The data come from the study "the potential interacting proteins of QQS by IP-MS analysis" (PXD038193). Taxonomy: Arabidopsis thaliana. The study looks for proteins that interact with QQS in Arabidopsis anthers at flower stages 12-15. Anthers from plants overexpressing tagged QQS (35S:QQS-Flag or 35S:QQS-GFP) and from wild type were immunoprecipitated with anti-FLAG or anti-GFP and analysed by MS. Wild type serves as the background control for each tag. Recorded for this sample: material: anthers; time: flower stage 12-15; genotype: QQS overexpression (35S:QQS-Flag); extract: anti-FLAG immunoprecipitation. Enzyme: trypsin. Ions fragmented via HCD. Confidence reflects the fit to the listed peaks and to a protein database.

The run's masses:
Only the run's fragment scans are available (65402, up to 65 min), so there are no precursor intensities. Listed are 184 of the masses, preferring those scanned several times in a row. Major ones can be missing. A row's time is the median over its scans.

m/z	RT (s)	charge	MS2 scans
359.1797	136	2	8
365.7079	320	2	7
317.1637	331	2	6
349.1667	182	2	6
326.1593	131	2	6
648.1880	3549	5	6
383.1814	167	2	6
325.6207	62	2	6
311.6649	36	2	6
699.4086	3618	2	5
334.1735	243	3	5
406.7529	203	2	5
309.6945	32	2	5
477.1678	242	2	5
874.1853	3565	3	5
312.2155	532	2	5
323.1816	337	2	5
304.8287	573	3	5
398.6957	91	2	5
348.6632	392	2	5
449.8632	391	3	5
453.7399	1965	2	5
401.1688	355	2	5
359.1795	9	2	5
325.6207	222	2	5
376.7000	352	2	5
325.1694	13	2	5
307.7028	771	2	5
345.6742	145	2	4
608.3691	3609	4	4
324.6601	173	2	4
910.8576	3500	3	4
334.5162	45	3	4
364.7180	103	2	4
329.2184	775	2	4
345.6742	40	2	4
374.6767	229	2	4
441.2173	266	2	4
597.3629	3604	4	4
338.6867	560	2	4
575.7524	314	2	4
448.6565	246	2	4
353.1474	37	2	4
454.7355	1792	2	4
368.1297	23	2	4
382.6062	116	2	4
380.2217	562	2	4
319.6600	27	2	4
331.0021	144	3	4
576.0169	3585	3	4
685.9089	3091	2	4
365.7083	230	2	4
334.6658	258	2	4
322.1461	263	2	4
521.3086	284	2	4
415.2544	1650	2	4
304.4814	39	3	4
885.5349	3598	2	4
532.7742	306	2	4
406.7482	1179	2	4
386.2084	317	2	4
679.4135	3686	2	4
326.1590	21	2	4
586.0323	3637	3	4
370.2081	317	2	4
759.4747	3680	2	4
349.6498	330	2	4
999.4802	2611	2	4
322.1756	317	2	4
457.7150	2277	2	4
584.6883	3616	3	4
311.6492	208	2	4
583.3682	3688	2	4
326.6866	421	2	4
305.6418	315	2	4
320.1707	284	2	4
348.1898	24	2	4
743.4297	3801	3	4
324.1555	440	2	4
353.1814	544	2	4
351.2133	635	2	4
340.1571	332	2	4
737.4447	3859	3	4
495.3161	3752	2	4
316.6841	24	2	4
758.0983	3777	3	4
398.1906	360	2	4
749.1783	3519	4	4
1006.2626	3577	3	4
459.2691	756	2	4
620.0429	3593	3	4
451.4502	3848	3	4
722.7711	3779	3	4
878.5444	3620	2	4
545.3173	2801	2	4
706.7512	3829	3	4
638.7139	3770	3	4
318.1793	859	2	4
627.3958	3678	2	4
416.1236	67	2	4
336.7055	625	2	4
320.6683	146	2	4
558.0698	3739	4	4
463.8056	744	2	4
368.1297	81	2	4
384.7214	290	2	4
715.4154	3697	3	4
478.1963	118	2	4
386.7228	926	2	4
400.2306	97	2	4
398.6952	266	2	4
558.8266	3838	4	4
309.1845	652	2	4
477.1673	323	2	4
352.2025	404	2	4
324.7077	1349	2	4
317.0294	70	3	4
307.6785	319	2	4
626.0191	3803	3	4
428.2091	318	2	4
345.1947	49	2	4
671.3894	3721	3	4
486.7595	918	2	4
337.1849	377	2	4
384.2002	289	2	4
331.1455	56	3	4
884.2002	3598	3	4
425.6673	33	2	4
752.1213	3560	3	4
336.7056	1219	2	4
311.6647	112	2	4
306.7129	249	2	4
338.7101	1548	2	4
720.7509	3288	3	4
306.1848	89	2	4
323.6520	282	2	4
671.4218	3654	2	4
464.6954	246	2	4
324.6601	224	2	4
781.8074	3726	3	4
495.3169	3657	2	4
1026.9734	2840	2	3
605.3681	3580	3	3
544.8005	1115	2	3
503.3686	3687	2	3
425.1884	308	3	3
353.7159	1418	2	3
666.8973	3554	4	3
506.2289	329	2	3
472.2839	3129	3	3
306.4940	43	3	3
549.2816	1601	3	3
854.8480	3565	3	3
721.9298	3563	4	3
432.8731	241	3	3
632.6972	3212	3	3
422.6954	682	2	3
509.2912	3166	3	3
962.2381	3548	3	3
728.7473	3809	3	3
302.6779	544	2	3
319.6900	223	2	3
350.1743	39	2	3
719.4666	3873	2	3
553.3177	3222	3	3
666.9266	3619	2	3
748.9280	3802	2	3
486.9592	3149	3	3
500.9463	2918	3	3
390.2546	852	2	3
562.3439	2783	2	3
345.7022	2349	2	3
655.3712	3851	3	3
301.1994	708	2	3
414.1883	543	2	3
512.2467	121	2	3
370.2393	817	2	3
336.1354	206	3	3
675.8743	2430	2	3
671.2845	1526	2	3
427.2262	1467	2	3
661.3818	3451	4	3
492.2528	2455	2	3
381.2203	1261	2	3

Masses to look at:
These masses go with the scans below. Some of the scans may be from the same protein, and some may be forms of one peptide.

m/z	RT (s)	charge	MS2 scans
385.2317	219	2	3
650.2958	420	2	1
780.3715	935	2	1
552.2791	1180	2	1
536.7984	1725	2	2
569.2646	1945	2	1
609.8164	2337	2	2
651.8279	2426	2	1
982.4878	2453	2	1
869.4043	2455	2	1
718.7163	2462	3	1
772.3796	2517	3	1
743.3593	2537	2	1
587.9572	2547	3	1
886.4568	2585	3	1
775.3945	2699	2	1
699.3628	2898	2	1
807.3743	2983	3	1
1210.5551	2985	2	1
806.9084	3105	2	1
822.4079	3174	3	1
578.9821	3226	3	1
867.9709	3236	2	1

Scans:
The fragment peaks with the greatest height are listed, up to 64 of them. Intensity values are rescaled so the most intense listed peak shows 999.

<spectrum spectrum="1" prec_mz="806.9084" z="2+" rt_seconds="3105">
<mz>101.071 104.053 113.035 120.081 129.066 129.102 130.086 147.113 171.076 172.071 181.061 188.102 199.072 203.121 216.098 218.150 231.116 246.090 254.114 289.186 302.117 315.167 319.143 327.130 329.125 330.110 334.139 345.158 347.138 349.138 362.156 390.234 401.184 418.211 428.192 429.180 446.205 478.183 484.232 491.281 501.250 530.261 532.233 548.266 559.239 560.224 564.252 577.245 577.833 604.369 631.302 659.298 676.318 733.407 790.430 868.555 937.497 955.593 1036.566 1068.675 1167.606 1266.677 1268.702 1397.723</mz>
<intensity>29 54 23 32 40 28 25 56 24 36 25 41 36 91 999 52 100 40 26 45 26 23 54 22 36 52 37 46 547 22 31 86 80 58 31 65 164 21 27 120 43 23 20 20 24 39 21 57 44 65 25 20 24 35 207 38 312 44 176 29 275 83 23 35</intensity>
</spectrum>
What it could be:
1. TNMVMVFGEITTAAK | 0.99
From: S-adenosylmethionine synthase 3 (METK3, Q9SJL8)
Annotated peaks: 104.053 is immonium M; 120.081 is immonium F; 129.102 is y(1)-H2O; 130.086 is y(1)-NH3; 147.113 is y(1); 188.102 is a(2); 199.072 is b(2)-NH3; 203.121 is internal-MV-CO; 216.098 is b(2); 218.150 is y(2); 231.116 is internal-MV; 246.090 is internal-NM; 289.186 is y(3); 319.143 is a(3); 329.125 is b(3)-H2O; 330.110 is b(3)-NH3; 334.139 is internal-FGE; 345.158 is internal-NMV; 347.138 is b(3); 362.156 is internal-MVM; 390.234 is y(4); 418.211 is a(4); 428.192 is b(4)-H2O; 429.180 is b(4)-NH3; 446.205 is b(4); 491.281 is y(5); 559.239 is b(5)-H2O; 560.224 is b(5)-NH3; 577.245 is b(5); 604.369 is y(6); 676.318 is b(6); 733.407 is y(7); 790.430 is y(8); 937.497 is y(9); 1036.566 is y(10); 1167.606 is y(11); 1266.677 is y(12); 1397.723 is y(13)

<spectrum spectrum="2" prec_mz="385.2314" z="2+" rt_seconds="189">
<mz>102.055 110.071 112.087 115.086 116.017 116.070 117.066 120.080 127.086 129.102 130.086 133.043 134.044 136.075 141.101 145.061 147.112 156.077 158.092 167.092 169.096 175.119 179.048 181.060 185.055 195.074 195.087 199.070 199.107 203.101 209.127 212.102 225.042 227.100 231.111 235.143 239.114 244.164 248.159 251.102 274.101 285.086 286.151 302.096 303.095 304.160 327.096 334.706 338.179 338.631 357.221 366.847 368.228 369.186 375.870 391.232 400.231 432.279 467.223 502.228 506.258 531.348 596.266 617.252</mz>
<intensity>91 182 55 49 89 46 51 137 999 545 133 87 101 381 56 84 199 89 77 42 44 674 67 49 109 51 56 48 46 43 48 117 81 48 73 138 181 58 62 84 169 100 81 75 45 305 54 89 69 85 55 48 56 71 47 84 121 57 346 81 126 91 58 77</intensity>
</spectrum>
What it could be:
1. THVLATK | 0.75
From: S-adenosylmethionine synthase 3 (METK3, Q9SJL8) (or a close relative), if the peptide is right
Annotated peaks: 110.071 is immonium H; 129.102 is y(1)-H2O; 130.086 is y(1)-NH3; 147.112 is y(1); 239.114 is b(2); 248.159 is y(2); 334.706 is y(6)++; 338.179 is b(3); 432.279 is y(4); 531.348 is y(5)

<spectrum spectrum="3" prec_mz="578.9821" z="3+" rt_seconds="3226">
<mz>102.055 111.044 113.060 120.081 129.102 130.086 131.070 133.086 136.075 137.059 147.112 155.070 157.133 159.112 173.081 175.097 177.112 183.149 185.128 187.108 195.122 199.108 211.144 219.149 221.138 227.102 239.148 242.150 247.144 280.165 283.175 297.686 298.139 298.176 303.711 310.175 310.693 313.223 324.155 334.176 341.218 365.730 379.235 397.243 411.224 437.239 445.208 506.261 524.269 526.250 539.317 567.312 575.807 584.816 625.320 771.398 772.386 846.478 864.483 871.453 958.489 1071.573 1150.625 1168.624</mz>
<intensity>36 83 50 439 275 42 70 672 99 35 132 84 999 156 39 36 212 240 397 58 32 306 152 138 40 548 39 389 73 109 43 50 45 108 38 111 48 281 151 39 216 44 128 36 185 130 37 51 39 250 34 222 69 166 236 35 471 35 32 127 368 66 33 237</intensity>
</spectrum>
What it could be:
1. AIGVPEPLSVFVDTYK | 0.99
From: S-adenosylmethionine synthase 3 (METK3, Q9SJL8)
Annotated peaks: 102.055 is immonium E; 120.081 is immonium F; 129.102 is y(1)-H2O; 130.086 is y(1)-NH3; 136.075 is immonium Y; 147.112 is y(1); 157.133 is a(2); 159.112 is internal-SV-CO; 183.149 is internal-PL-CO; 185.128 is b(2); 187.108 is internal-SV; 199.108 is internal-PE-CO; 211.144 is internal-PL; 219.149 is internal-VF-CO; 227.102 is internal-PE; 242.150 is b(3); 247.144 is internal-VF; 280.165 is internal-PLS-H2O; 298.176 is internal-PLS; 310.175 is y(2); 313.223 is a(4); 324.155 is internal-PEP; 334.176 is internal-SVF; 341.218 is b(4); 397.243 is internal-PLSV; 411.224 is y(3); 437.239 is internal-PEPL; 524.269 is internal-PEPLS; 526.250 is y(4); 539.317 is a(6); 567.312 is b(6); 575.807 is y(10)-H2O++; 584.816 is y(10)++; 625.320 is y(5); 772.386 is y(6); 846.478 is b(9)-H2O; 864.483 is b(9); 871.453 is y(7); 958.489 is y(8); 1071.573 is y(9); 1168.624 is y(10)

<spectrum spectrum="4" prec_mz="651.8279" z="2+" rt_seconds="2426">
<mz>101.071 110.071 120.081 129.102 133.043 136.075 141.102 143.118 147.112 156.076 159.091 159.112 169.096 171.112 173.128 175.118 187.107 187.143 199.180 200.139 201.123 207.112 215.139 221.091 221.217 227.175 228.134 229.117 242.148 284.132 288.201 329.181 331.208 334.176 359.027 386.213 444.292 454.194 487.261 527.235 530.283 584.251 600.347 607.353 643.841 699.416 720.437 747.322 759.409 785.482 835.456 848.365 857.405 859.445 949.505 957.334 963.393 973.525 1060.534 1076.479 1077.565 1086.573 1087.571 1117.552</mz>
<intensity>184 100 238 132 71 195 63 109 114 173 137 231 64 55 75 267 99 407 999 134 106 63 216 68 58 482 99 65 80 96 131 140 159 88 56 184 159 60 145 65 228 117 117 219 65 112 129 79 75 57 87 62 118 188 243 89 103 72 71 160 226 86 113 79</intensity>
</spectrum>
What it could be:
1. IIIDTYGGWGAH | 0.99
From: S-adenosylmethionine synthase 3 (METK3, Q9SJL8) (or a close relative)
Annotated peaks: 110.071 is immonium H; 136.075 is immonium Y; 156.076 is y(1); 159.091 is immonium W; 199.180 is a(2); 227.175 is b(2); 284.132 is y(3); 527.235 is y(5); 584.251 is y(6); 747.322 is y(7); 848.365 is y(8); 963.393 is y(9); 1076.479 is y(10)

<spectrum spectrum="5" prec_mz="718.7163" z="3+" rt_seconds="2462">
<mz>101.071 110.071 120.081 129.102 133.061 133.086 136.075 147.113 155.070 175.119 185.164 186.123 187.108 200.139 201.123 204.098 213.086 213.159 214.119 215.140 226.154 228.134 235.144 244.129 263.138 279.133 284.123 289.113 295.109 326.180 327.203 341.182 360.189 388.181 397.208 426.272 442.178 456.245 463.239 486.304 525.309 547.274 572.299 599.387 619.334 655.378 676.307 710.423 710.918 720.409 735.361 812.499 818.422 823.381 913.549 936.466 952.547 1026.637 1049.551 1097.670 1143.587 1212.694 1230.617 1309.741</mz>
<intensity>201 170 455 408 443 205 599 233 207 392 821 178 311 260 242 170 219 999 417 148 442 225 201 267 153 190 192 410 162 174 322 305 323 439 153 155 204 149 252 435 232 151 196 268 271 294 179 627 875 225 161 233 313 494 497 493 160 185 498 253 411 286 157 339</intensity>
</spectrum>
What it could be:
1. VLVNIEQQSPDIAQGVHGHL | 0.90
From: S-adenosylmethionine synthase 3 (METK3, Q9SJL8) (or a close relative)
Annotated peaks: 101.071 is immonium Q; 110.071 is immonium H; 185.164 is a(2); 213.159 is b(2); 326.180 is y(3); 327.203 is internal-LVN; 397.208 is internal-PDIA; 426.272 is b(4); 456.245 is internal-VNIE; 463.239 is y(4); 572.299 is y(11)++; 619.334 is y(6); 735.361 is y(14)-NH3++; 818.422 is y(8); 1143.587 is y(11); 1230.617 is y(12)

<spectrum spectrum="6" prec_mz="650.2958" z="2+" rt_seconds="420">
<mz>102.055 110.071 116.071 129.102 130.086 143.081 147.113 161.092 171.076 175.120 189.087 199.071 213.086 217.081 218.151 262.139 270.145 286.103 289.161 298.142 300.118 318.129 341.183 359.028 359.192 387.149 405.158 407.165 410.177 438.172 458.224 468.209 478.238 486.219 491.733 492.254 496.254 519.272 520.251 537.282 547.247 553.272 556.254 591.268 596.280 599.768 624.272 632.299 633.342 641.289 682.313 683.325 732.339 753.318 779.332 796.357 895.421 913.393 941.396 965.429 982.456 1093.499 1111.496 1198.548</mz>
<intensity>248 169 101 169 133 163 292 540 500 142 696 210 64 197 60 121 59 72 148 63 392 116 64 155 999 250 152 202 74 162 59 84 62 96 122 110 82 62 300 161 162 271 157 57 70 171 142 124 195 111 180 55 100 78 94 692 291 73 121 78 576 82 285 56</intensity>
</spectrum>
What it could be:
1. TSESVNEGHPDK | 0.99
From: S-adenosylmethionine synthase 3 (METK3, Q9SJL8) (or a close relative)
Annotated peaks: 102.055 is immonium E; 110.071 is immonium H; 129.102 is y(1)-H2O; 130.086 is y(1)-NH3; 147.113 is y(1); 161.092 is a(2); 171.076 is b(2)-H2O; 189.087 is b(2); 199.071 is internal-SE-H2O; 213.086 is internal-PD; 217.081 is internal-SE; 262.139 is y(2); 300.118 is b(3)-H2O; 318.129 is b(3); 341.183 is y(3)-H2O; 359.192 is y(3); 387.149 is b(4)-H2O; 405.158 is b(4); 407.165 is internal-GHPD; 438.172 is internal-NEGH; 478.238 is y(4)-H2O; 486.219 is b(5)-H2O; 491.733 is y(9)++; 496.254 is y(4); 547.247 is y(10)-H2O++; 553.272 is y(5); 556.254 is y(10)++; 599.768 is y(11)++; 641.289 is prec-H2O++; 682.313 is y(6); 779.332 is y(7)-NH3; 796.357 is y(7); 895.421 is y(8); 913.393 is a(9); 941.396 is b(9); 965.429 is y(9)-NH3; 982.456 is y(9); 1111.496 is y(10)

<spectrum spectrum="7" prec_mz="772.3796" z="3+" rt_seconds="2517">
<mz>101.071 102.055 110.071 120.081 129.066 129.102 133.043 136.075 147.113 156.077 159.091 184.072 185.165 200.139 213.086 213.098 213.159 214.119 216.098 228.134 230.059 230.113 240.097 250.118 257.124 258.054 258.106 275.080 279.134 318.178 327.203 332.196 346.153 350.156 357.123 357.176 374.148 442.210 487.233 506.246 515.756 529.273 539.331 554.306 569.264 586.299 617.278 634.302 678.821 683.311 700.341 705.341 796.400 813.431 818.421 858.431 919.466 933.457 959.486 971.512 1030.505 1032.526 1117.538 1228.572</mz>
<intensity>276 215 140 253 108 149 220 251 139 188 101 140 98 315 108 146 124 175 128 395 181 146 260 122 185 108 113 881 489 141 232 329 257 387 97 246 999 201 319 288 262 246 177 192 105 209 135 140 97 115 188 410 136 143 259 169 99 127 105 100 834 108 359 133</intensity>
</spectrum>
What it could be:
1. C[Carbamidomethyl]NVLVNIEQQSPDIAQGVHGH | 0.99
From: S-adenosylmethionine synthase 3 (METK3, Q9SJL8)
Annotated peaks: 101.071 is immonium Q; 102.055 is immonium E; 110.071 is immonium H; 133.043 is a(1); 156.077 is y(1); 185.165 is internal-VL-CO; 200.139 is internal-NI-CO; 213.086 is internal-PD; 213.098 is y(2); 213.159 is internal-VL; 214.119 is internal-NV; 216.098 is internal-QS; 228.134 is internal-NI; 230.113 is internal-EQ-CO; 240.097 is internal-EQ-H2O; 257.124 is internal-QQ; 258.054 is b(2)-NH3; 258.106 is internal-EQ; 275.080 is b(2); 327.203 is internal-NVL; 346.153 is a(3); 350.156 is y(3); 357.123 is b(3)-NH3; 357.176 is internal-NIE; 374.148 is b(3); 487.233 is b(4); 506.246 is y(5); 515.756 is y(10)++; 586.299 is b(5); 617.278 is y(6)-NH3; 634.302 is y(6); 678.821 is y(13)-NH3++; 683.311 is b(6)-NH3; 700.341 is b(6); 705.341 is y(7); 796.400 is b(7)-NH3; 813.431 is b(7); 818.421 is y(8); 933.457 is y(9); 1030.505 is y(10); 1117.538 is y(11); 1228.572 is y(12)-NH3

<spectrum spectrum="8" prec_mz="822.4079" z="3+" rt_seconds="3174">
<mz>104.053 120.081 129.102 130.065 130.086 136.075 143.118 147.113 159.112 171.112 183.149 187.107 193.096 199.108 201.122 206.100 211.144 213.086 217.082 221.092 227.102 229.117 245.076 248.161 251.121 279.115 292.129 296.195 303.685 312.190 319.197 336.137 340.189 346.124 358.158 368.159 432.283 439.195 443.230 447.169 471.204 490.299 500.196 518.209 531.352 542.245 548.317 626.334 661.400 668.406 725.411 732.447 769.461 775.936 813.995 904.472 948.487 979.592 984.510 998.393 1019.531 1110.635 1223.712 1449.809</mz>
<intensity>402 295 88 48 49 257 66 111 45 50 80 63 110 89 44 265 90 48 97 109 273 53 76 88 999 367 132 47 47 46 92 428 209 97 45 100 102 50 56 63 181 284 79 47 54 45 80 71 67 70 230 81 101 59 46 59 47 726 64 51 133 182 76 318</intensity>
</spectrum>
What it could be:
1. MFGYATDETPELMPLTHVLATK | 0.99
From: S-adenosylmethionine synthase 3 (METK3, Q9SJL8) (or a close relative)
Annotated peaks: 104.053 is immonium M; 120.081 is immonium F; 129.102 is y(1)-H2O; 130.086 is y(1)-NH3; 136.075 is immonium Y; 147.113 is y(1); 171.112 is internal-TP-CO; 183.149 is internal-PL-CO; 193.096 is internal-GY-CO; 199.108 is internal-TP; 211.144 is internal-PL; 217.082 is internal-TD; 221.092 is internal-GY; 227.102 is internal-PE; 245.076 is internal-DE; 248.161 is y(2); 251.121 is a(2); 279.115 is b(2); 292.129 is internal-GYA; 312.190 is internal-PLT; 319.197 is y(3); 336.137 is b(3); 340.189 is internal-PEL; 346.124 is internal-TDE; 368.159 is internal-FGY; 432.283 is y(4); 439.195 is internal-FGYA; 443.230 is internal-MPLT; 447.169 is internal-TDET; 490.299 is y(9)++; 531.352 is y(5); 548.317 is internal-PLTHV; 661.400 is internal-PLTHVL; 668.406 is y(6); 725.411 is y(13)++; 769.461 is y(7); 775.936 is y(14)++; 948.487 is y(17)++; 979.592 is y(9); 998.393 is b(9)-H2O; 1110.635 is y(10); 1223.712 is y(11); 1449.809 is y(13)

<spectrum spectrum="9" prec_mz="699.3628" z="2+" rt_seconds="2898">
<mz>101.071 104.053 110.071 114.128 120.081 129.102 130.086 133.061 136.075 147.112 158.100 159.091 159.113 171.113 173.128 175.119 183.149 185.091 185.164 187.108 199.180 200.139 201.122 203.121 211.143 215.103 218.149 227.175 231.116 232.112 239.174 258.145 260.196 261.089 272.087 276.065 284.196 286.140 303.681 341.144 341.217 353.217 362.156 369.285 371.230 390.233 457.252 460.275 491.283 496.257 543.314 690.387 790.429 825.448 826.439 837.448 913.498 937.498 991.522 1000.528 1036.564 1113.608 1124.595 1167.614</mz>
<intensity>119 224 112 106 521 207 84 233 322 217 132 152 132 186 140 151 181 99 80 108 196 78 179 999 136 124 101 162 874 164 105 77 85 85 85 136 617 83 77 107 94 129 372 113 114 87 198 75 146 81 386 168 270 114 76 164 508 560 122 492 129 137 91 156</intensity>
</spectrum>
Compared with scan 1, the neutral mass is about 215.09 Da lighter. Recurring here: that scan's y(1), y(2), y(4), y(5), y(8), y(9), y(10) and y(11). Moved by the same mass: that scan's b(4) to 231.116 (b(2) here), b(5) to 362.156 (b(3) here).
What it could be:
1. MVMVFGEITTAAK | 0.99
From: S-adenosylmethionine synthase 3 (METK3, Q9SJL8)
Annotated peaks: 104.053 is immonium M; 120.081 is immonium F; 129.102 is y(1)-H2O; 130.086 is y(1)-NH3; 147.112 is y(1); 200.139 is y(2)-H2O; 201.122 is y(2)-NH3; 203.121 is a(2); 218.149 is y(2); 231.116 is b(2); 362.156 is b(3); 390.233 is y(4); 491.283 is y(5); 790.429 is y(8); 937.498 is y(9); 1036.564 is y(10); 1167.614 is y(11)

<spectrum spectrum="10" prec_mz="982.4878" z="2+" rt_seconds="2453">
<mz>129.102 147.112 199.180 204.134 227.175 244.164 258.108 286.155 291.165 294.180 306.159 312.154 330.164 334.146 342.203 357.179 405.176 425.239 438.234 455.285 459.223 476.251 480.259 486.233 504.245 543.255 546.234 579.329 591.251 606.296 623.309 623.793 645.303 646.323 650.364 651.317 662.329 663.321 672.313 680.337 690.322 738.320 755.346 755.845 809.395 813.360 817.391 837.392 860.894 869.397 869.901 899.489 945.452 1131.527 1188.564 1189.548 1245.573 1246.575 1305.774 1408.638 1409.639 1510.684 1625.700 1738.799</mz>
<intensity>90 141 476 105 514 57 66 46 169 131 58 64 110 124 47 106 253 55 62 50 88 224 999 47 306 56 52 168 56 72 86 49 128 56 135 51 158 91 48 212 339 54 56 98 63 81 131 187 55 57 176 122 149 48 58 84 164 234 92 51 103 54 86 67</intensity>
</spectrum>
Compared with scan 4, this peptide measures about 661.32 Da heavier. Recurring here: scan 4's b(2). Shifted by that mass: that scan's y(1) to 817.391 (y(9) here), y(3) to 945.452 (y(11) here), y(6) to 1245.573 (y(14) here), y(7) to 1408.638 (y(15) here).
What it could be:
1. IIIDTYGGWGAHGGGAFSGK | 0.99
From: S-adenosylmethionine synthase 3 (METK3, Q9SJL8) (or a close relative)
Annotated peaks: 129.102 is y(1)-H2O; 147.112 is y(1); 199.180 is a(2); 204.134 is y(2); 227.175 is b(2); 291.165 is y(3); 312.154 is internal-IDT-H2O; 330.164 is internal-IDT; 342.203 is internal-IID; 438.234 is y(4); 455.285 is b(4); 623.309 is y(7); 662.329 is y(8)-H2O; 680.337 is y(8); 755.346 is y(16)++; 755.845 is y(16)++ M+1; 817.391 is y(9); 860.894 is y(18)-NH3++; 869.397 is y(18)++; 945.452 is y(11); 1131.527 is y(12); 1245.573 is y(14); 1246.575 is y(14) M+1; 1408.638 is y(15)

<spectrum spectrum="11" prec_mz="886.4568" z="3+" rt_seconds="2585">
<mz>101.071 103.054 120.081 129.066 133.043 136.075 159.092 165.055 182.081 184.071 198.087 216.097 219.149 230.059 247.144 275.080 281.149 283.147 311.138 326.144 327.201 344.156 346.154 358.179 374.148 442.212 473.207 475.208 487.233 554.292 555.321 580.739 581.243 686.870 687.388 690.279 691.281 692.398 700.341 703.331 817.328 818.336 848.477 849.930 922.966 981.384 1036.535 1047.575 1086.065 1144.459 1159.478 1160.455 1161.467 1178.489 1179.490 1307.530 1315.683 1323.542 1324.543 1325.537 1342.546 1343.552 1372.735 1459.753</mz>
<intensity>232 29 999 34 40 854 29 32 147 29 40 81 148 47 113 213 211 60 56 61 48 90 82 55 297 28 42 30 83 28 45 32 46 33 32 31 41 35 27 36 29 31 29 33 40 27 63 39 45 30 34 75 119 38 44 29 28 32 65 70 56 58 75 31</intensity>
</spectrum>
Compared with scan 7, this peptide measures about 342.23 Da heavier. Recurring here: that scan's b(2), b(3), b(4) and b(6). Moved by the same mass, divided by the ion's charge: that scan's y(2) to 555.321 (y(5) here), y(5) to 848.477 (y(8) here), y(7) to 1047.575 (y(10) here), y(10) to 1372.735 (y(13) here), y(10)++ to 686.870 (y(13)++ here).
What it could be:
1. C[Carbamidomethyl]NVLVNIEQQSPDIAQGVHGHLTK | 0.90
From: S-adenosylmethionine synthase 3 (METK3, Q9SJL8)
Annotated peaks: 101.071 is immonium Q; 133.043 is a(1); 275.080 is b(2); 326.144 is internal-QQS-H2O; 327.201 is internal-NVL; 344.156 is internal-QQS; 346.154 is a(3); 374.148 is b(3); 487.233 is b(4); 555.321 is y(5); 686.870 is y(13)++; 700.341 is b(6); 848.477 is y(8); 849.930 is y(16)-NH3++; 922.966 is y(17)++; 1036.535 is y(19)++; 1047.575 is y(10); 1086.065 is y(20)++; 1372.735 is y(13); 1459.753 is y(14)

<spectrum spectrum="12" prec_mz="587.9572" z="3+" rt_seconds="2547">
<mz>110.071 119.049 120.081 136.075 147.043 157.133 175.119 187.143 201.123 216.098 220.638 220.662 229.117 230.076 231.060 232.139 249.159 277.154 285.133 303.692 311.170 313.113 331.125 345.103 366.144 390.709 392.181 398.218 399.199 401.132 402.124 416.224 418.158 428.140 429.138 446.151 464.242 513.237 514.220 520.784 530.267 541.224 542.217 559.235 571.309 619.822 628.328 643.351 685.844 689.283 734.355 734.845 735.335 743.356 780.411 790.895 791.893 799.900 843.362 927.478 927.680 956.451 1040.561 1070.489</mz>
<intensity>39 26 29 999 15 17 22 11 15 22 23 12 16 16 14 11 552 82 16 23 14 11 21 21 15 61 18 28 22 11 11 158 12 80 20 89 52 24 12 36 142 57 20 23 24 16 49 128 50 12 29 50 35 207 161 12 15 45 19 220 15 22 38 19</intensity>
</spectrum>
What it could be:
1. YLDDNTIFHLNPSGR | 0.99
From: S-adenosylmethionine synthase 3 (METK3, Q9SJL8)
Annotated peaks: 110.071 is immonium H; 120.081 is immonium F; 136.075 is immonium Y; 175.119 is y(1); 201.123 is internal-LD-CO; 216.098 is internal-NT; 229.117 is internal-LD; 230.076 is internal-DN; 231.060 is internal-DD; 232.139 is y(2); 249.159 is a(2); 277.154 is b(2); 285.133 is internal-FH; 313.113 is internal-DNT-H2O; 331.125 is internal-DNT; 345.103 is internal-DDN; 390.709 is y(7)++; 392.181 is b(3); 398.218 is y(4)-H2O; 399.199 is y(4)-NH3; 416.224 is y(4); 446.151 is internal-DDNT; 464.242 is y(8)++; 513.237 is y(5)-NH3; 520.784 is y(9)++; 530.267 is y(5); 571.309 is y(10)++; 619.822 is y(11)-NH3++; 628.328 is y(11)++; 643.351 is y(6); 685.844 is y(12)++; 734.355 is y(13)-H2O++; 734.845 is y(13)-NH3++; 743.356 is y(13)++; 780.411 is y(7); 790.895 is y(14)-H2O++; 799.900 is y(14)++; 927.478 is y(8); 1040.561 is y(9)

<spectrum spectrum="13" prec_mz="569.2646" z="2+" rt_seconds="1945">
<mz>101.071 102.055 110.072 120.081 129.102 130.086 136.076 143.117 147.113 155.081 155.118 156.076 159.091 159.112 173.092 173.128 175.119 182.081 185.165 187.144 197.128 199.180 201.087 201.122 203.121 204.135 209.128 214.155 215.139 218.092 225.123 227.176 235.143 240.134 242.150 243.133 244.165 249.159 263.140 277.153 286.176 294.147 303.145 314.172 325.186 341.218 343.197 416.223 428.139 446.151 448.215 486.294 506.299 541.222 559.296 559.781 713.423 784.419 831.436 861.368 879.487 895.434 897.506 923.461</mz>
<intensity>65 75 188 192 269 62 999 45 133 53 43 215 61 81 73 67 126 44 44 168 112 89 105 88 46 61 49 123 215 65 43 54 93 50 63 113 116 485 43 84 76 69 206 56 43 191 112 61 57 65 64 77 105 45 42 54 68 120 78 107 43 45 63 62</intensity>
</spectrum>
What it could be:
1. YLDDNTIFH | 0.40
From: S-adenosylmethionine synthase 3 (METK3, Q9SJL8), if the peptide is right
Annotated peaks: 110.072 is immonium H; 120.081 is immonium F; 136.076 is immonium Y; 156.076 is y(1); 249.159 is a(2); 277.153 is b(2); 303.145 is y(2); 416.223 is y(3); 446.151 is internal-DDNT; 861.368 is y(7)

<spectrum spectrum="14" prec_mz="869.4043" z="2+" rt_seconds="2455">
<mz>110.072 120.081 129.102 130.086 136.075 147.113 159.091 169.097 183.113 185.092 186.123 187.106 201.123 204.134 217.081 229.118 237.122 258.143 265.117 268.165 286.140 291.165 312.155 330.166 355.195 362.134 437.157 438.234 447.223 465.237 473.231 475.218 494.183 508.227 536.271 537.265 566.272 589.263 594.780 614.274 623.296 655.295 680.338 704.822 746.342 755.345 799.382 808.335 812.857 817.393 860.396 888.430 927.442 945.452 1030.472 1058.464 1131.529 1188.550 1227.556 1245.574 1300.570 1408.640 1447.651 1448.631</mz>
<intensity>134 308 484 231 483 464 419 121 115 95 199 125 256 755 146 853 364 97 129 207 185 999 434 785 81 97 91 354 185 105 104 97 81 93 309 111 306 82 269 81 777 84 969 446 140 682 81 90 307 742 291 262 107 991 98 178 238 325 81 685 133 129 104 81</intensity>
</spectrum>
Against scan 10, this peptide measures about 226.17 Da lighter. Recurring here: scan 10's y(4), y(8), y(9), y(11), y(12), y(14), y(15) and y(16)++. Shifted by that mass: that scan's b(4) to 229.118 (b(2) here).
What it could be:
1. IDTYGGWGAHGGGAFSGK | 0.99
From: S-adenosylmethionine synthase 3 (METK3, Q9SJL8) (or a close relative)
Annotated peaks: 110.072 is immonium H; 120.081 is immonium F; 129.102 is y(1)-H2O; 130.086 is y(1)-NH3; 136.075 is immonium Y; 147.113 is y(1); 159.091 is immonium W; 186.123 is y(2)-H2O; 187.106 is y(2)-NH3; 201.123 is a(2); 204.134 is y(2); 217.081 is internal-DT; 229.118 is b(2); 237.122 is internal-TY-CO; 265.117 is internal-TY; 291.165 is y(3); 312.155 is b(3)-H2O; 330.166 is b(3); 438.234 is y(4); 473.231 is y(11)++; 475.218 is b(4)-H2O; 566.272 is y(12)++; 589.263 is b(6)-H2O; 594.780 is y(13)++; 623.296 is y(14)++; 680.338 is y(8); 704.822 is y(15)++; 746.342 is y(16)-H2O++; 755.345 is y(16)++; 799.382 is y(9)-H2O; 812.857 is y(17)++; 817.393 is y(9); 860.396 is prec-H2O++; 888.430 is y(10); 927.442 is y(11)-H2O; 945.452 is y(11); 1030.472 is a(10); 1058.464 is b(10); 1131.529 is y(12); 1188.550 is y(13); 1227.556 is y(14)-H2O; 1245.574 is y(14); 1300.570 is b(14); 1408.640 is y(15)

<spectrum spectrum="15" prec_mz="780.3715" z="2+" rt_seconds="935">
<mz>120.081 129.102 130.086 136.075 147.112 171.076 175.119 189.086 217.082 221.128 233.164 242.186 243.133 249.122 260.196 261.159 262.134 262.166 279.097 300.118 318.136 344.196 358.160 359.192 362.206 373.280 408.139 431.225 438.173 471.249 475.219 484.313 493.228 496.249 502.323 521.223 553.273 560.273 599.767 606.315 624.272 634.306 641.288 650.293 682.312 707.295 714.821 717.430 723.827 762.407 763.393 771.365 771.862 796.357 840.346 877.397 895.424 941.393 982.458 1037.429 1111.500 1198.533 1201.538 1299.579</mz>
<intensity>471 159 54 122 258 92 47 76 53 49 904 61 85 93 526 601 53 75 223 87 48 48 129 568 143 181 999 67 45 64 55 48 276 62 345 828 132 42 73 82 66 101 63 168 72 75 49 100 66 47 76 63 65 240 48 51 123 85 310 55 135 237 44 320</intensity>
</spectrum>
Against scan 6, this peptide measures about 260.15 Da heavier. The peaks in common include that scan's y(4), y(5), y(6), y(7), y(8), y(9), y(10) and y(11)++. Shifted by that mass: scan 6's b(9) to 1201.538 (b(11) here).
What it could be:
1. LFTSESVNEGHPDK | 0.99
From: S-adenosylmethionine synthase 3 (METK3, Q9SJL8) (or a close relative)
Annotated peaks: 120.081 is immonium F; 129.102 is y(1)-H2O; 130.086 is y(1)-NH3; 147.112 is y(1); 171.076 is internal-TS-H2O; 189.086 is internal-TS; 217.082 is internal-SE; 221.128 is internal-FT-CO; 233.164 is a(2); 249.122 is internal-FT; 261.159 is b(2); 344.196 is b(3)-H2O; 359.192 is y(3); 362.206 is b(3); 431.225 is b(4)-H2O; 438.173 is internal-NEGH; 496.249 is y(4); 553.273 is y(5); 560.273 is b(5)-H2O; 599.767 is y(11)++; 641.288 is b(12)-NH3++; 650.293 is y(12)++; 682.312 is y(6); 714.821 is y(13)-H2O++; 723.827 is y(13)++; 771.365 is prec-H2O++; 771.862 is prec-NH3++; 796.357 is y(7); 895.424 is y(8); 982.458 is y(9); 1111.500 is y(10); 1198.533 is y(11); 1201.538 is b(11); 1299.579 is y(12)

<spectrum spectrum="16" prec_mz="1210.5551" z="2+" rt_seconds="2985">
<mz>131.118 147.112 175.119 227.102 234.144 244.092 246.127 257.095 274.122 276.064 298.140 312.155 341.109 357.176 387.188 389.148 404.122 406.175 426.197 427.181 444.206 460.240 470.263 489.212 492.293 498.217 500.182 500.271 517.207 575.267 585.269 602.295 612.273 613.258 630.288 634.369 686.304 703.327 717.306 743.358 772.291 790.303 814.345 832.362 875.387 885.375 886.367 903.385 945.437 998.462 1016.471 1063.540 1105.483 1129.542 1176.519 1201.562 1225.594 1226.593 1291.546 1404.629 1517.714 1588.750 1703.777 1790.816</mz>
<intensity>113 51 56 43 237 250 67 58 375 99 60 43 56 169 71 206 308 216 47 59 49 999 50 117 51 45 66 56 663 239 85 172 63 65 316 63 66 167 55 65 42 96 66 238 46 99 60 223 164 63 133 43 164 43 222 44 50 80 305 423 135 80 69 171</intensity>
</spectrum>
What it could be:
1. LC[Carbamidomethyl]DQISDAILDAC[Carbamidomethyl]LEQDPESK | 0.99
From: S-adenosylmethionine synthase 3 (METK3, Q9SJL8) (or a close relative)
Annotated peaks: 147.112 is y(1); 227.102 is internal-PE; 234.144 is y(2); 244.092 is internal-DQ; 246.127 is a(2); 274.122 is b(2); 276.064 is internal-C[Carbamidomethyl]D; 357.176 is internal-DQI; 387.188 is internal-ISDA; 389.148 is b(3); 404.122 is internal-C[Carbamidomethyl]DQ; 444.206 is internal-DQIS; 460.240 is y(4); 489.212 is a(4); 500.182 is b(4)-NH3; 517.207 is b(4); 575.267 is y(5); 602.295 is a(5); 613.258 is b(5)-NH3; 630.288 is b(5); 686.304 is y(6)-NH3; 703.327 is y(6); 814.345 is b(7)-H2O; 875.387 is a(8); 885.375 is b(8)-H2O; 886.367 is b(8)-NH3; 903.385 is b(8); 998.462 is b(9)-H2O; 1016.471 is b(9); 1105.483 is y(9); 1176.519 is y(10); 1291.546 is y(11); 1404.629 is y(12); 1517.714 is y(13); 1703.777 is y(15); 1790.816 is y(16)

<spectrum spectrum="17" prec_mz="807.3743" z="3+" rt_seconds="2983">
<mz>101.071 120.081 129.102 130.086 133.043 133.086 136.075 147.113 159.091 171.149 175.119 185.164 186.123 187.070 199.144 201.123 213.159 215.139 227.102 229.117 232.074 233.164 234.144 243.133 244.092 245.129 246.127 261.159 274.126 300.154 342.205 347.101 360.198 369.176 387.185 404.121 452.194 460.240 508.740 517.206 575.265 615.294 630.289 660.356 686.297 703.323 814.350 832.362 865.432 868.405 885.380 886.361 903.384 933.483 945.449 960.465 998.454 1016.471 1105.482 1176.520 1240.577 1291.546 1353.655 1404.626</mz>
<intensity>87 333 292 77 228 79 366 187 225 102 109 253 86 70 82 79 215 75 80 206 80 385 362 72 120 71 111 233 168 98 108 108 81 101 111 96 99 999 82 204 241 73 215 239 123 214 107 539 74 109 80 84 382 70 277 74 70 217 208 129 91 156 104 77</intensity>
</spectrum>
The same neutral mass as scan 16, at another charge and at about the same time. Shared peaks include that scan's y(2), y(4), y(5), y(6), y(9), y(10), y(11) and y(12).
What it could be:
1. LC[Carbamidomethyl]DQISDAILDAC[Carbamidomethyl]LEQDPESK | 0.99
From: S-adenosylmethionine synthase 3 (METK3, Q9SJL8) (or a close relative)
Annotated peaks: 101.071 is immonium Q; 129.102 is y(1)-H2O; 130.086 is y(1)-NH3; 133.043 is immonium C(cam); 147.113 is y(1); 187.070 is internal-DA; 201.123 is internal-IS; 215.139 is internal-LE-CO; 227.102 is internal-PE; 229.117 is internal-LD; 232.074 is internal-AC[Carbamidomethyl]; 234.144 is y(2); 243.133 is internal-LE; 244.092 is internal-DQ; 246.127 is a(2); 300.154 is internal-DAI; 347.101 is internal-DAC[Carbamidomethyl]; 387.185 is internal-ISDA; 404.121 is internal-C[Carbamidomethyl]DQ; 460.240 is y(4); 517.206 is b(4); 575.265 is y(5); 630.289 is b(5); 686.297 is y(6)-NH3; 703.323 is y(6); 885.380 is b(8)-H2O; 886.361 is b(8)-NH3; 903.384 is b(8); 945.449 is y(8); 998.454 is b(9)-H2O; 1016.471 is b(9); 1105.482 is y(9); 1176.520 is y(10); 1291.546 is y(11); 1404.626 is y(12)

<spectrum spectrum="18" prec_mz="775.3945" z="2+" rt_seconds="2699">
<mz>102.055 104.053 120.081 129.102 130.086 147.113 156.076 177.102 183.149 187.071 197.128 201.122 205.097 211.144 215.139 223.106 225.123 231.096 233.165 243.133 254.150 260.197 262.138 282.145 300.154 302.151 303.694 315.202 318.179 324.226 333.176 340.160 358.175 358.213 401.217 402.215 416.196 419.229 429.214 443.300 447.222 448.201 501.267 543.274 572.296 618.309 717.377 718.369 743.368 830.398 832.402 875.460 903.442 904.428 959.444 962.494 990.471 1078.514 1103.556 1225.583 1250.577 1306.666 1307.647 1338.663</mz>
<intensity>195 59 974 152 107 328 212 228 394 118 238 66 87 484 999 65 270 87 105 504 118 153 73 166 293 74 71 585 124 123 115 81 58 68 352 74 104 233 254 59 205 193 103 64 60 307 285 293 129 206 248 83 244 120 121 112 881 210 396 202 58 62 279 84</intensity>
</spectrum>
What it could be:
1. EIGFISADVGLDADK | 0.99
From: S-adenosylmethionine synthase 3 (METK3, Q9SJL8)
Annotated peaks: 102.055 is a(1); 120.081 is immonium F; 129.102 is y(1)-H2O; 130.086 is y(1)-NH3; 147.113 is y(1); 177.102 is internal-GF-CO; 187.071 is internal-AD; 201.122 is internal-IS; 205.097 is internal-GF; 215.139 is a(2); 225.123 is b(2)-H2O; 243.133 is b(2); 262.138 is y(2); 282.145 is b(3)-H2O; 300.154 is b(3); 318.179 is internal-IGF; 333.176 is y(3); 419.229 is a(4); 429.214 is b(4)-H2O; 447.222 is b(4); 448.201 is y(4); 543.274 is y(5)-H2O; 618.309 is y(6); 717.377 is y(7); 718.369 is b(7); 832.402 is y(8); 903.442 is y(9); 990.471 is y(10); 1103.556 is y(11); 1307.647 is y(13)
Probably co-isolated: MGINPIMM[Oxidation]SAGELESGNAGEPAK/3 at m/z 774.03, with 302.151 is b(3); 315.202 is y(3); 416.196 is b(4); 501.267 is y(5); 743.368 is y(8); 830.398 is y(9); 959.444 is y(10)

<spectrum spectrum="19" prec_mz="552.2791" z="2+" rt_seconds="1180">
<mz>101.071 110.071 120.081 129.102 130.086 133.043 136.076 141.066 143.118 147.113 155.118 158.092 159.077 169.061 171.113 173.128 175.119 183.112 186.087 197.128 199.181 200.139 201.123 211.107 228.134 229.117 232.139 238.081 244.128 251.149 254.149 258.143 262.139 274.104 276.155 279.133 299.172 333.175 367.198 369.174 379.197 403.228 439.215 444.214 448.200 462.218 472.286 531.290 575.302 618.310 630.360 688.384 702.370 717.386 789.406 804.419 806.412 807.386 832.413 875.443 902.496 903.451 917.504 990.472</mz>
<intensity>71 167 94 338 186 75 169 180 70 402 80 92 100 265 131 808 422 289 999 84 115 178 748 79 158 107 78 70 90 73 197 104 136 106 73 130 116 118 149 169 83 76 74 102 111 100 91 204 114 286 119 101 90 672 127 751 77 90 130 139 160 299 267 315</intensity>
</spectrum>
Compared with scan 18, the neutral mass is about 446.23 Da lighter. Recurring here: that scan's y(2), y(3), y(4), y(6), y(7), y(8), y(9) and y(10).
What it could be:
1. ISADVGLDADK | 0.90
From: S-adenosylmethionine synthase 3 (METK3, Q9SJL8)
Annotated peaks: 129.102 is y(1)-H2O; 130.086 is y(1)-NH3; 147.113 is y(1); 173.128 is a(2); 183.112 is b(2)-H2O; 201.123 is b(2); 244.128 is y(2)-H2O; 254.149 is b(3)-H2O; 262.139 is y(2); 274.104 is internal-SAD; 333.175 is y(3); 369.174 is b(4)-H2O; 448.200 is y(4); 618.310 is y(6); 717.386 is y(7); 832.413 is y(8); 903.451 is y(9); 990.472 is y(10)

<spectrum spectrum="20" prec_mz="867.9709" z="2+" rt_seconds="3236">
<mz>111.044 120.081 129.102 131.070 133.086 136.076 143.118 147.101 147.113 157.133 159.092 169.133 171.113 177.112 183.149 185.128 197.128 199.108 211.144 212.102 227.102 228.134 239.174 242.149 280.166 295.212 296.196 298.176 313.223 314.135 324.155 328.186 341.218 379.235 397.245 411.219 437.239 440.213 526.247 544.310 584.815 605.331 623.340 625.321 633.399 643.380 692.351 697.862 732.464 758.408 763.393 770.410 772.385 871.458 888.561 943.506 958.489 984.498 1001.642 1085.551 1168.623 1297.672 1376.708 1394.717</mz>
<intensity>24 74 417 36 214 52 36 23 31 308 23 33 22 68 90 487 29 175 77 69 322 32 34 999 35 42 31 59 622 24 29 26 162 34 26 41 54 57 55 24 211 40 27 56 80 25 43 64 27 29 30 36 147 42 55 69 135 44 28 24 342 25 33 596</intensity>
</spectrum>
Same neutral mass as scan 3, at another charge and at about the same time. The peaks in common include scan 3's y(3), y(4), y(5), y(6), y(7), y(8), y(10) and y(10)++.
What it could be:
1. AIGVPEPLSVFVDTYK | 0.99
From: S-adenosylmethionine synthase 3 (METK3, Q9SJL8)
Annotated peaks: 120.081 is immonium F; 129.102 is y(1)-H2O; 136.076 is immonium Y; 143.118 is internal-IG-CO; 147.113 is y(1); 157.133 is a(2); 169.133 is internal-VP-CO; 171.113 is internal-IG; 183.149 is internal-PL-CO; 185.128 is b(2); 197.128 is internal-VP; 199.108 is internal-PE-CO; 211.144 is internal-PL; 227.102 is internal-PE; 242.149 is b(3); 280.166 is internal-PLS-H2O; 298.176 is internal-PLS; 313.223 is a(4); 324.155 is internal-PEP; 341.218 is b(4); 397.245 is internal-PLSV; 411.219 is y(3); 437.239 is internal-PEPL; 526.247 is y(4); 544.310 is internal-PLSVF; 584.815 is y(10)++; 623.340 is internal-PEPLSV; 625.321 is y(5); 643.380 is internal-PLSVFV; 697.862 is y(12)++; 772.385 is y(6); 871.458 is y(7); 958.489 is y(8); 1168.623 is y(10); 1297.672 is y(11); 1376.708 is y(12)-H2O; 1394.717 is y(12)

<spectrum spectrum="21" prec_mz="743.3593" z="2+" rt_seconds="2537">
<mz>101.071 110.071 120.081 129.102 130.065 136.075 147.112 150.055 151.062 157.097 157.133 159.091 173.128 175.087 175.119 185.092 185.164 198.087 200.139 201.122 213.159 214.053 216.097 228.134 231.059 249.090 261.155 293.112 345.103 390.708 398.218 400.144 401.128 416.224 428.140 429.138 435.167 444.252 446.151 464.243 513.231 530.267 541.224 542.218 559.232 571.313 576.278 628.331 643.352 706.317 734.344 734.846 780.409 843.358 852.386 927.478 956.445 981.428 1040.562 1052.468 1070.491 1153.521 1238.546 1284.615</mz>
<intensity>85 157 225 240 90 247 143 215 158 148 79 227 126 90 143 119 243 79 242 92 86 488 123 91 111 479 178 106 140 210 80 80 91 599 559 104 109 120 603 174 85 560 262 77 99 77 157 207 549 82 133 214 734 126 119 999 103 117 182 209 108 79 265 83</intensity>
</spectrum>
Against scan 12, this peptide measures about 276.15 Da lighter. Shared peaks include that scan's y(6), y(7), y(7)++, y(8), y(8)++, y(9), y(10)++ and y(11)++.
What it could be:
1. DDNTIFHLNPSGR | 0.99
From: S-adenosylmethionine synthase 3 (METK3, Q9SJL8)
Annotated peaks: 110.071 is immonium H; 120.081 is immonium F; 157.097 is internal-PS-CO; 175.119 is y(1); 185.092 is internal-PS; 198.087 is internal-NT-H2O; 200.139 is internal-LN-CO; 216.097 is internal-NT; 228.134 is internal-LN; 231.059 is b(2); 345.103 is b(3); 390.708 is y(7)++; 398.218 is y(4)-H2O; 416.224 is y(4); 428.140 is b(4)-H2O; 446.151 is b(4); 464.243 is y(8)++; 530.267 is y(5); 541.224 is b(5)-H2O; 559.232 is b(5); 571.313 is y(10)++; 628.331 is y(11)++; 643.352 is y(6); 734.344 is prec-H2O++; 734.846 is prec-NH3++; 780.409 is y(7); 843.358 is b(7); 927.478 is y(8); 956.445 is b(8); 1040.562 is y(9); 1052.468 is b(9)-H2O; 1070.491 is b(9)

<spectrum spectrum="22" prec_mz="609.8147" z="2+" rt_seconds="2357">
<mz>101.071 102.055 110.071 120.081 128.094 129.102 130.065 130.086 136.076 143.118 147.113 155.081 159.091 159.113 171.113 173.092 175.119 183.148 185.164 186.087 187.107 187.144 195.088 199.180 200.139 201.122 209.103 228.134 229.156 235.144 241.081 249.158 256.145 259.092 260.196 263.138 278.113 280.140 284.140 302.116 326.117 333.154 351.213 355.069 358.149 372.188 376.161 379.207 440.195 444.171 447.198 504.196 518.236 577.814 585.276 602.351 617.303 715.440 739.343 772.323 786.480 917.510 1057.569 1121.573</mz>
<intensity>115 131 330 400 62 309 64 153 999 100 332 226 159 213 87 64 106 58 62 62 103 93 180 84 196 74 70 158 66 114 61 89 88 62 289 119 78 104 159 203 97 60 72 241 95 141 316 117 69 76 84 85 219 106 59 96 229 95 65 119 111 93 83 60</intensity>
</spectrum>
What it could be:
1. PGM[Oxidation]MAINLDLK | 0.98
From: S-adenosylmethionine synthase 3 (METK3, Q9SJL8)
Annotated peaks: 129.102 is y(1)-H2O; 130.086 is y(1)-NH3; 147.113 is y(1); 155.081 is b(2); 260.196 is y(2); 302.116 is b(3); 440.195 is b(5)-CH4SO; 504.196 is b(5); 577.814 is prec-CH4SO++; 602.351 is y(5); 715.440 is y(6); 786.480 is y(7); 917.510 is y(8); 1057.569 is y(10)-CH4SO; 1121.573 is y(10)

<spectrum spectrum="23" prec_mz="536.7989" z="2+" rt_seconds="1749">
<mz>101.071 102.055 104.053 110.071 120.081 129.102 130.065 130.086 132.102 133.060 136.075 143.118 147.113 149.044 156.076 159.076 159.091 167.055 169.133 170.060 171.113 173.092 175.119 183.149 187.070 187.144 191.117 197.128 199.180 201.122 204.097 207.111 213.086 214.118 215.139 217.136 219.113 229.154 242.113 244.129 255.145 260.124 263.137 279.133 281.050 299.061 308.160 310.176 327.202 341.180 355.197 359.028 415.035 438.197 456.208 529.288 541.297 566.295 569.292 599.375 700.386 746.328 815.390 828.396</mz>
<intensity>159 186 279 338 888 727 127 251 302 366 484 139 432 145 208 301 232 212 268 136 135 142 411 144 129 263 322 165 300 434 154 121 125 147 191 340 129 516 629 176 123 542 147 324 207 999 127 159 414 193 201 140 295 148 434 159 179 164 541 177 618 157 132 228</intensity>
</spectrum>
What it could be:
1. TGTIPDKDIL | 0.99
From: S-adenosylmethionine synthase 3 (METK3, Q9SJL8)
Annotated peaks: 132.102 is y(1); 159.076 is b(2); 242.113 is b(3)-H2O; 260.124 is b(3); 355.197 is b(4)-H2O; 700.386 is y(6); 828.396 is b(8)

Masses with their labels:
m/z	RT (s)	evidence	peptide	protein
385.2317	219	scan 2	THVLATK (uncertain)	METK3 (or a close relative), if the peptide is right
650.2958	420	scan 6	TSESVNEGHPDK	METK3 (or a close relative)
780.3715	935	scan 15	LFTSESVNEGHPDK	METK3 (or a close relative)
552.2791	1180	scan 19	ISADVGLDADK	METK3
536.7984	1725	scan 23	TGTIPDKDIL	METK3
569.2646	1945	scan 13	YLDDNTIFH (only a guess)	METK3, if the peptide is right
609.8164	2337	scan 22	PGM[Oxidation]MAINLDLK	METK3
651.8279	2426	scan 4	IIIDTYGGWGAH	METK3 (or a close relative)
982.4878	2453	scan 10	IIIDTYGGWGAHGGGAFSGK	METK3 (or a close relative)
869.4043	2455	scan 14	IDTYGGWGAHGGGAFSGK	METK3 (or a close relative)
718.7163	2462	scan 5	VLVNIEQQSPDIAQGVHGHL	METK3 (or a close relative)
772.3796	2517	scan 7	C[Carbamidomethyl]NVLVNIEQQSPDIAQGVHGH	METK3
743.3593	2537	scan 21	DDNTIFHLNPSGR	METK3
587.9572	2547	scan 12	YLDDNTIFHLNPSGR	METK3
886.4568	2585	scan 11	C[Carbamidomethyl]NVLVNIEQQSPDIAQGVHGHLTK	METK3
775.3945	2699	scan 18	EIGFISADVGLDADK	METK3
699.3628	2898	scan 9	MVMVFGEITTAAK	METK3
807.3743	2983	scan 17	LC[Carbamidomethyl]DQISDAILDAC[Carbamidomethyl]LEQDPESK	METK3 (or a close relative)
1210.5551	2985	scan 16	LC[Carbamidomethyl]DQISDAILDAC[Carbamidomethyl]LEQDPESK	METK3 (or a close relative)
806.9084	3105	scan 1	TNMVMVFGEITTAAK	METK3
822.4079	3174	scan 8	MFGYATDETPELMPLTHVLATK	METK3 (or a close relative)
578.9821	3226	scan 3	AIGVPEPLSVFVDTYK	METK3
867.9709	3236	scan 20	AIGVPEPLSVFVDTYK	METK3

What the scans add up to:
- Scans 1, 3, 4, 5, 6, 7, 8, 9, 10, 11, 12, 14, 15, 16, 17, 18, 19, 20, 21, 22 and 23: 19 peptides of S-adenosylmethionine synthase 3 (METK3, Q9SJL8). These scans cover residues 5-39, 48-62, 75-113, 126-147, 223-237, 254-273, 309-334 and 345-355 of its 390 residues. 8 of the peptides could also come from a close relative. Scans 2 and 13 may belong here too.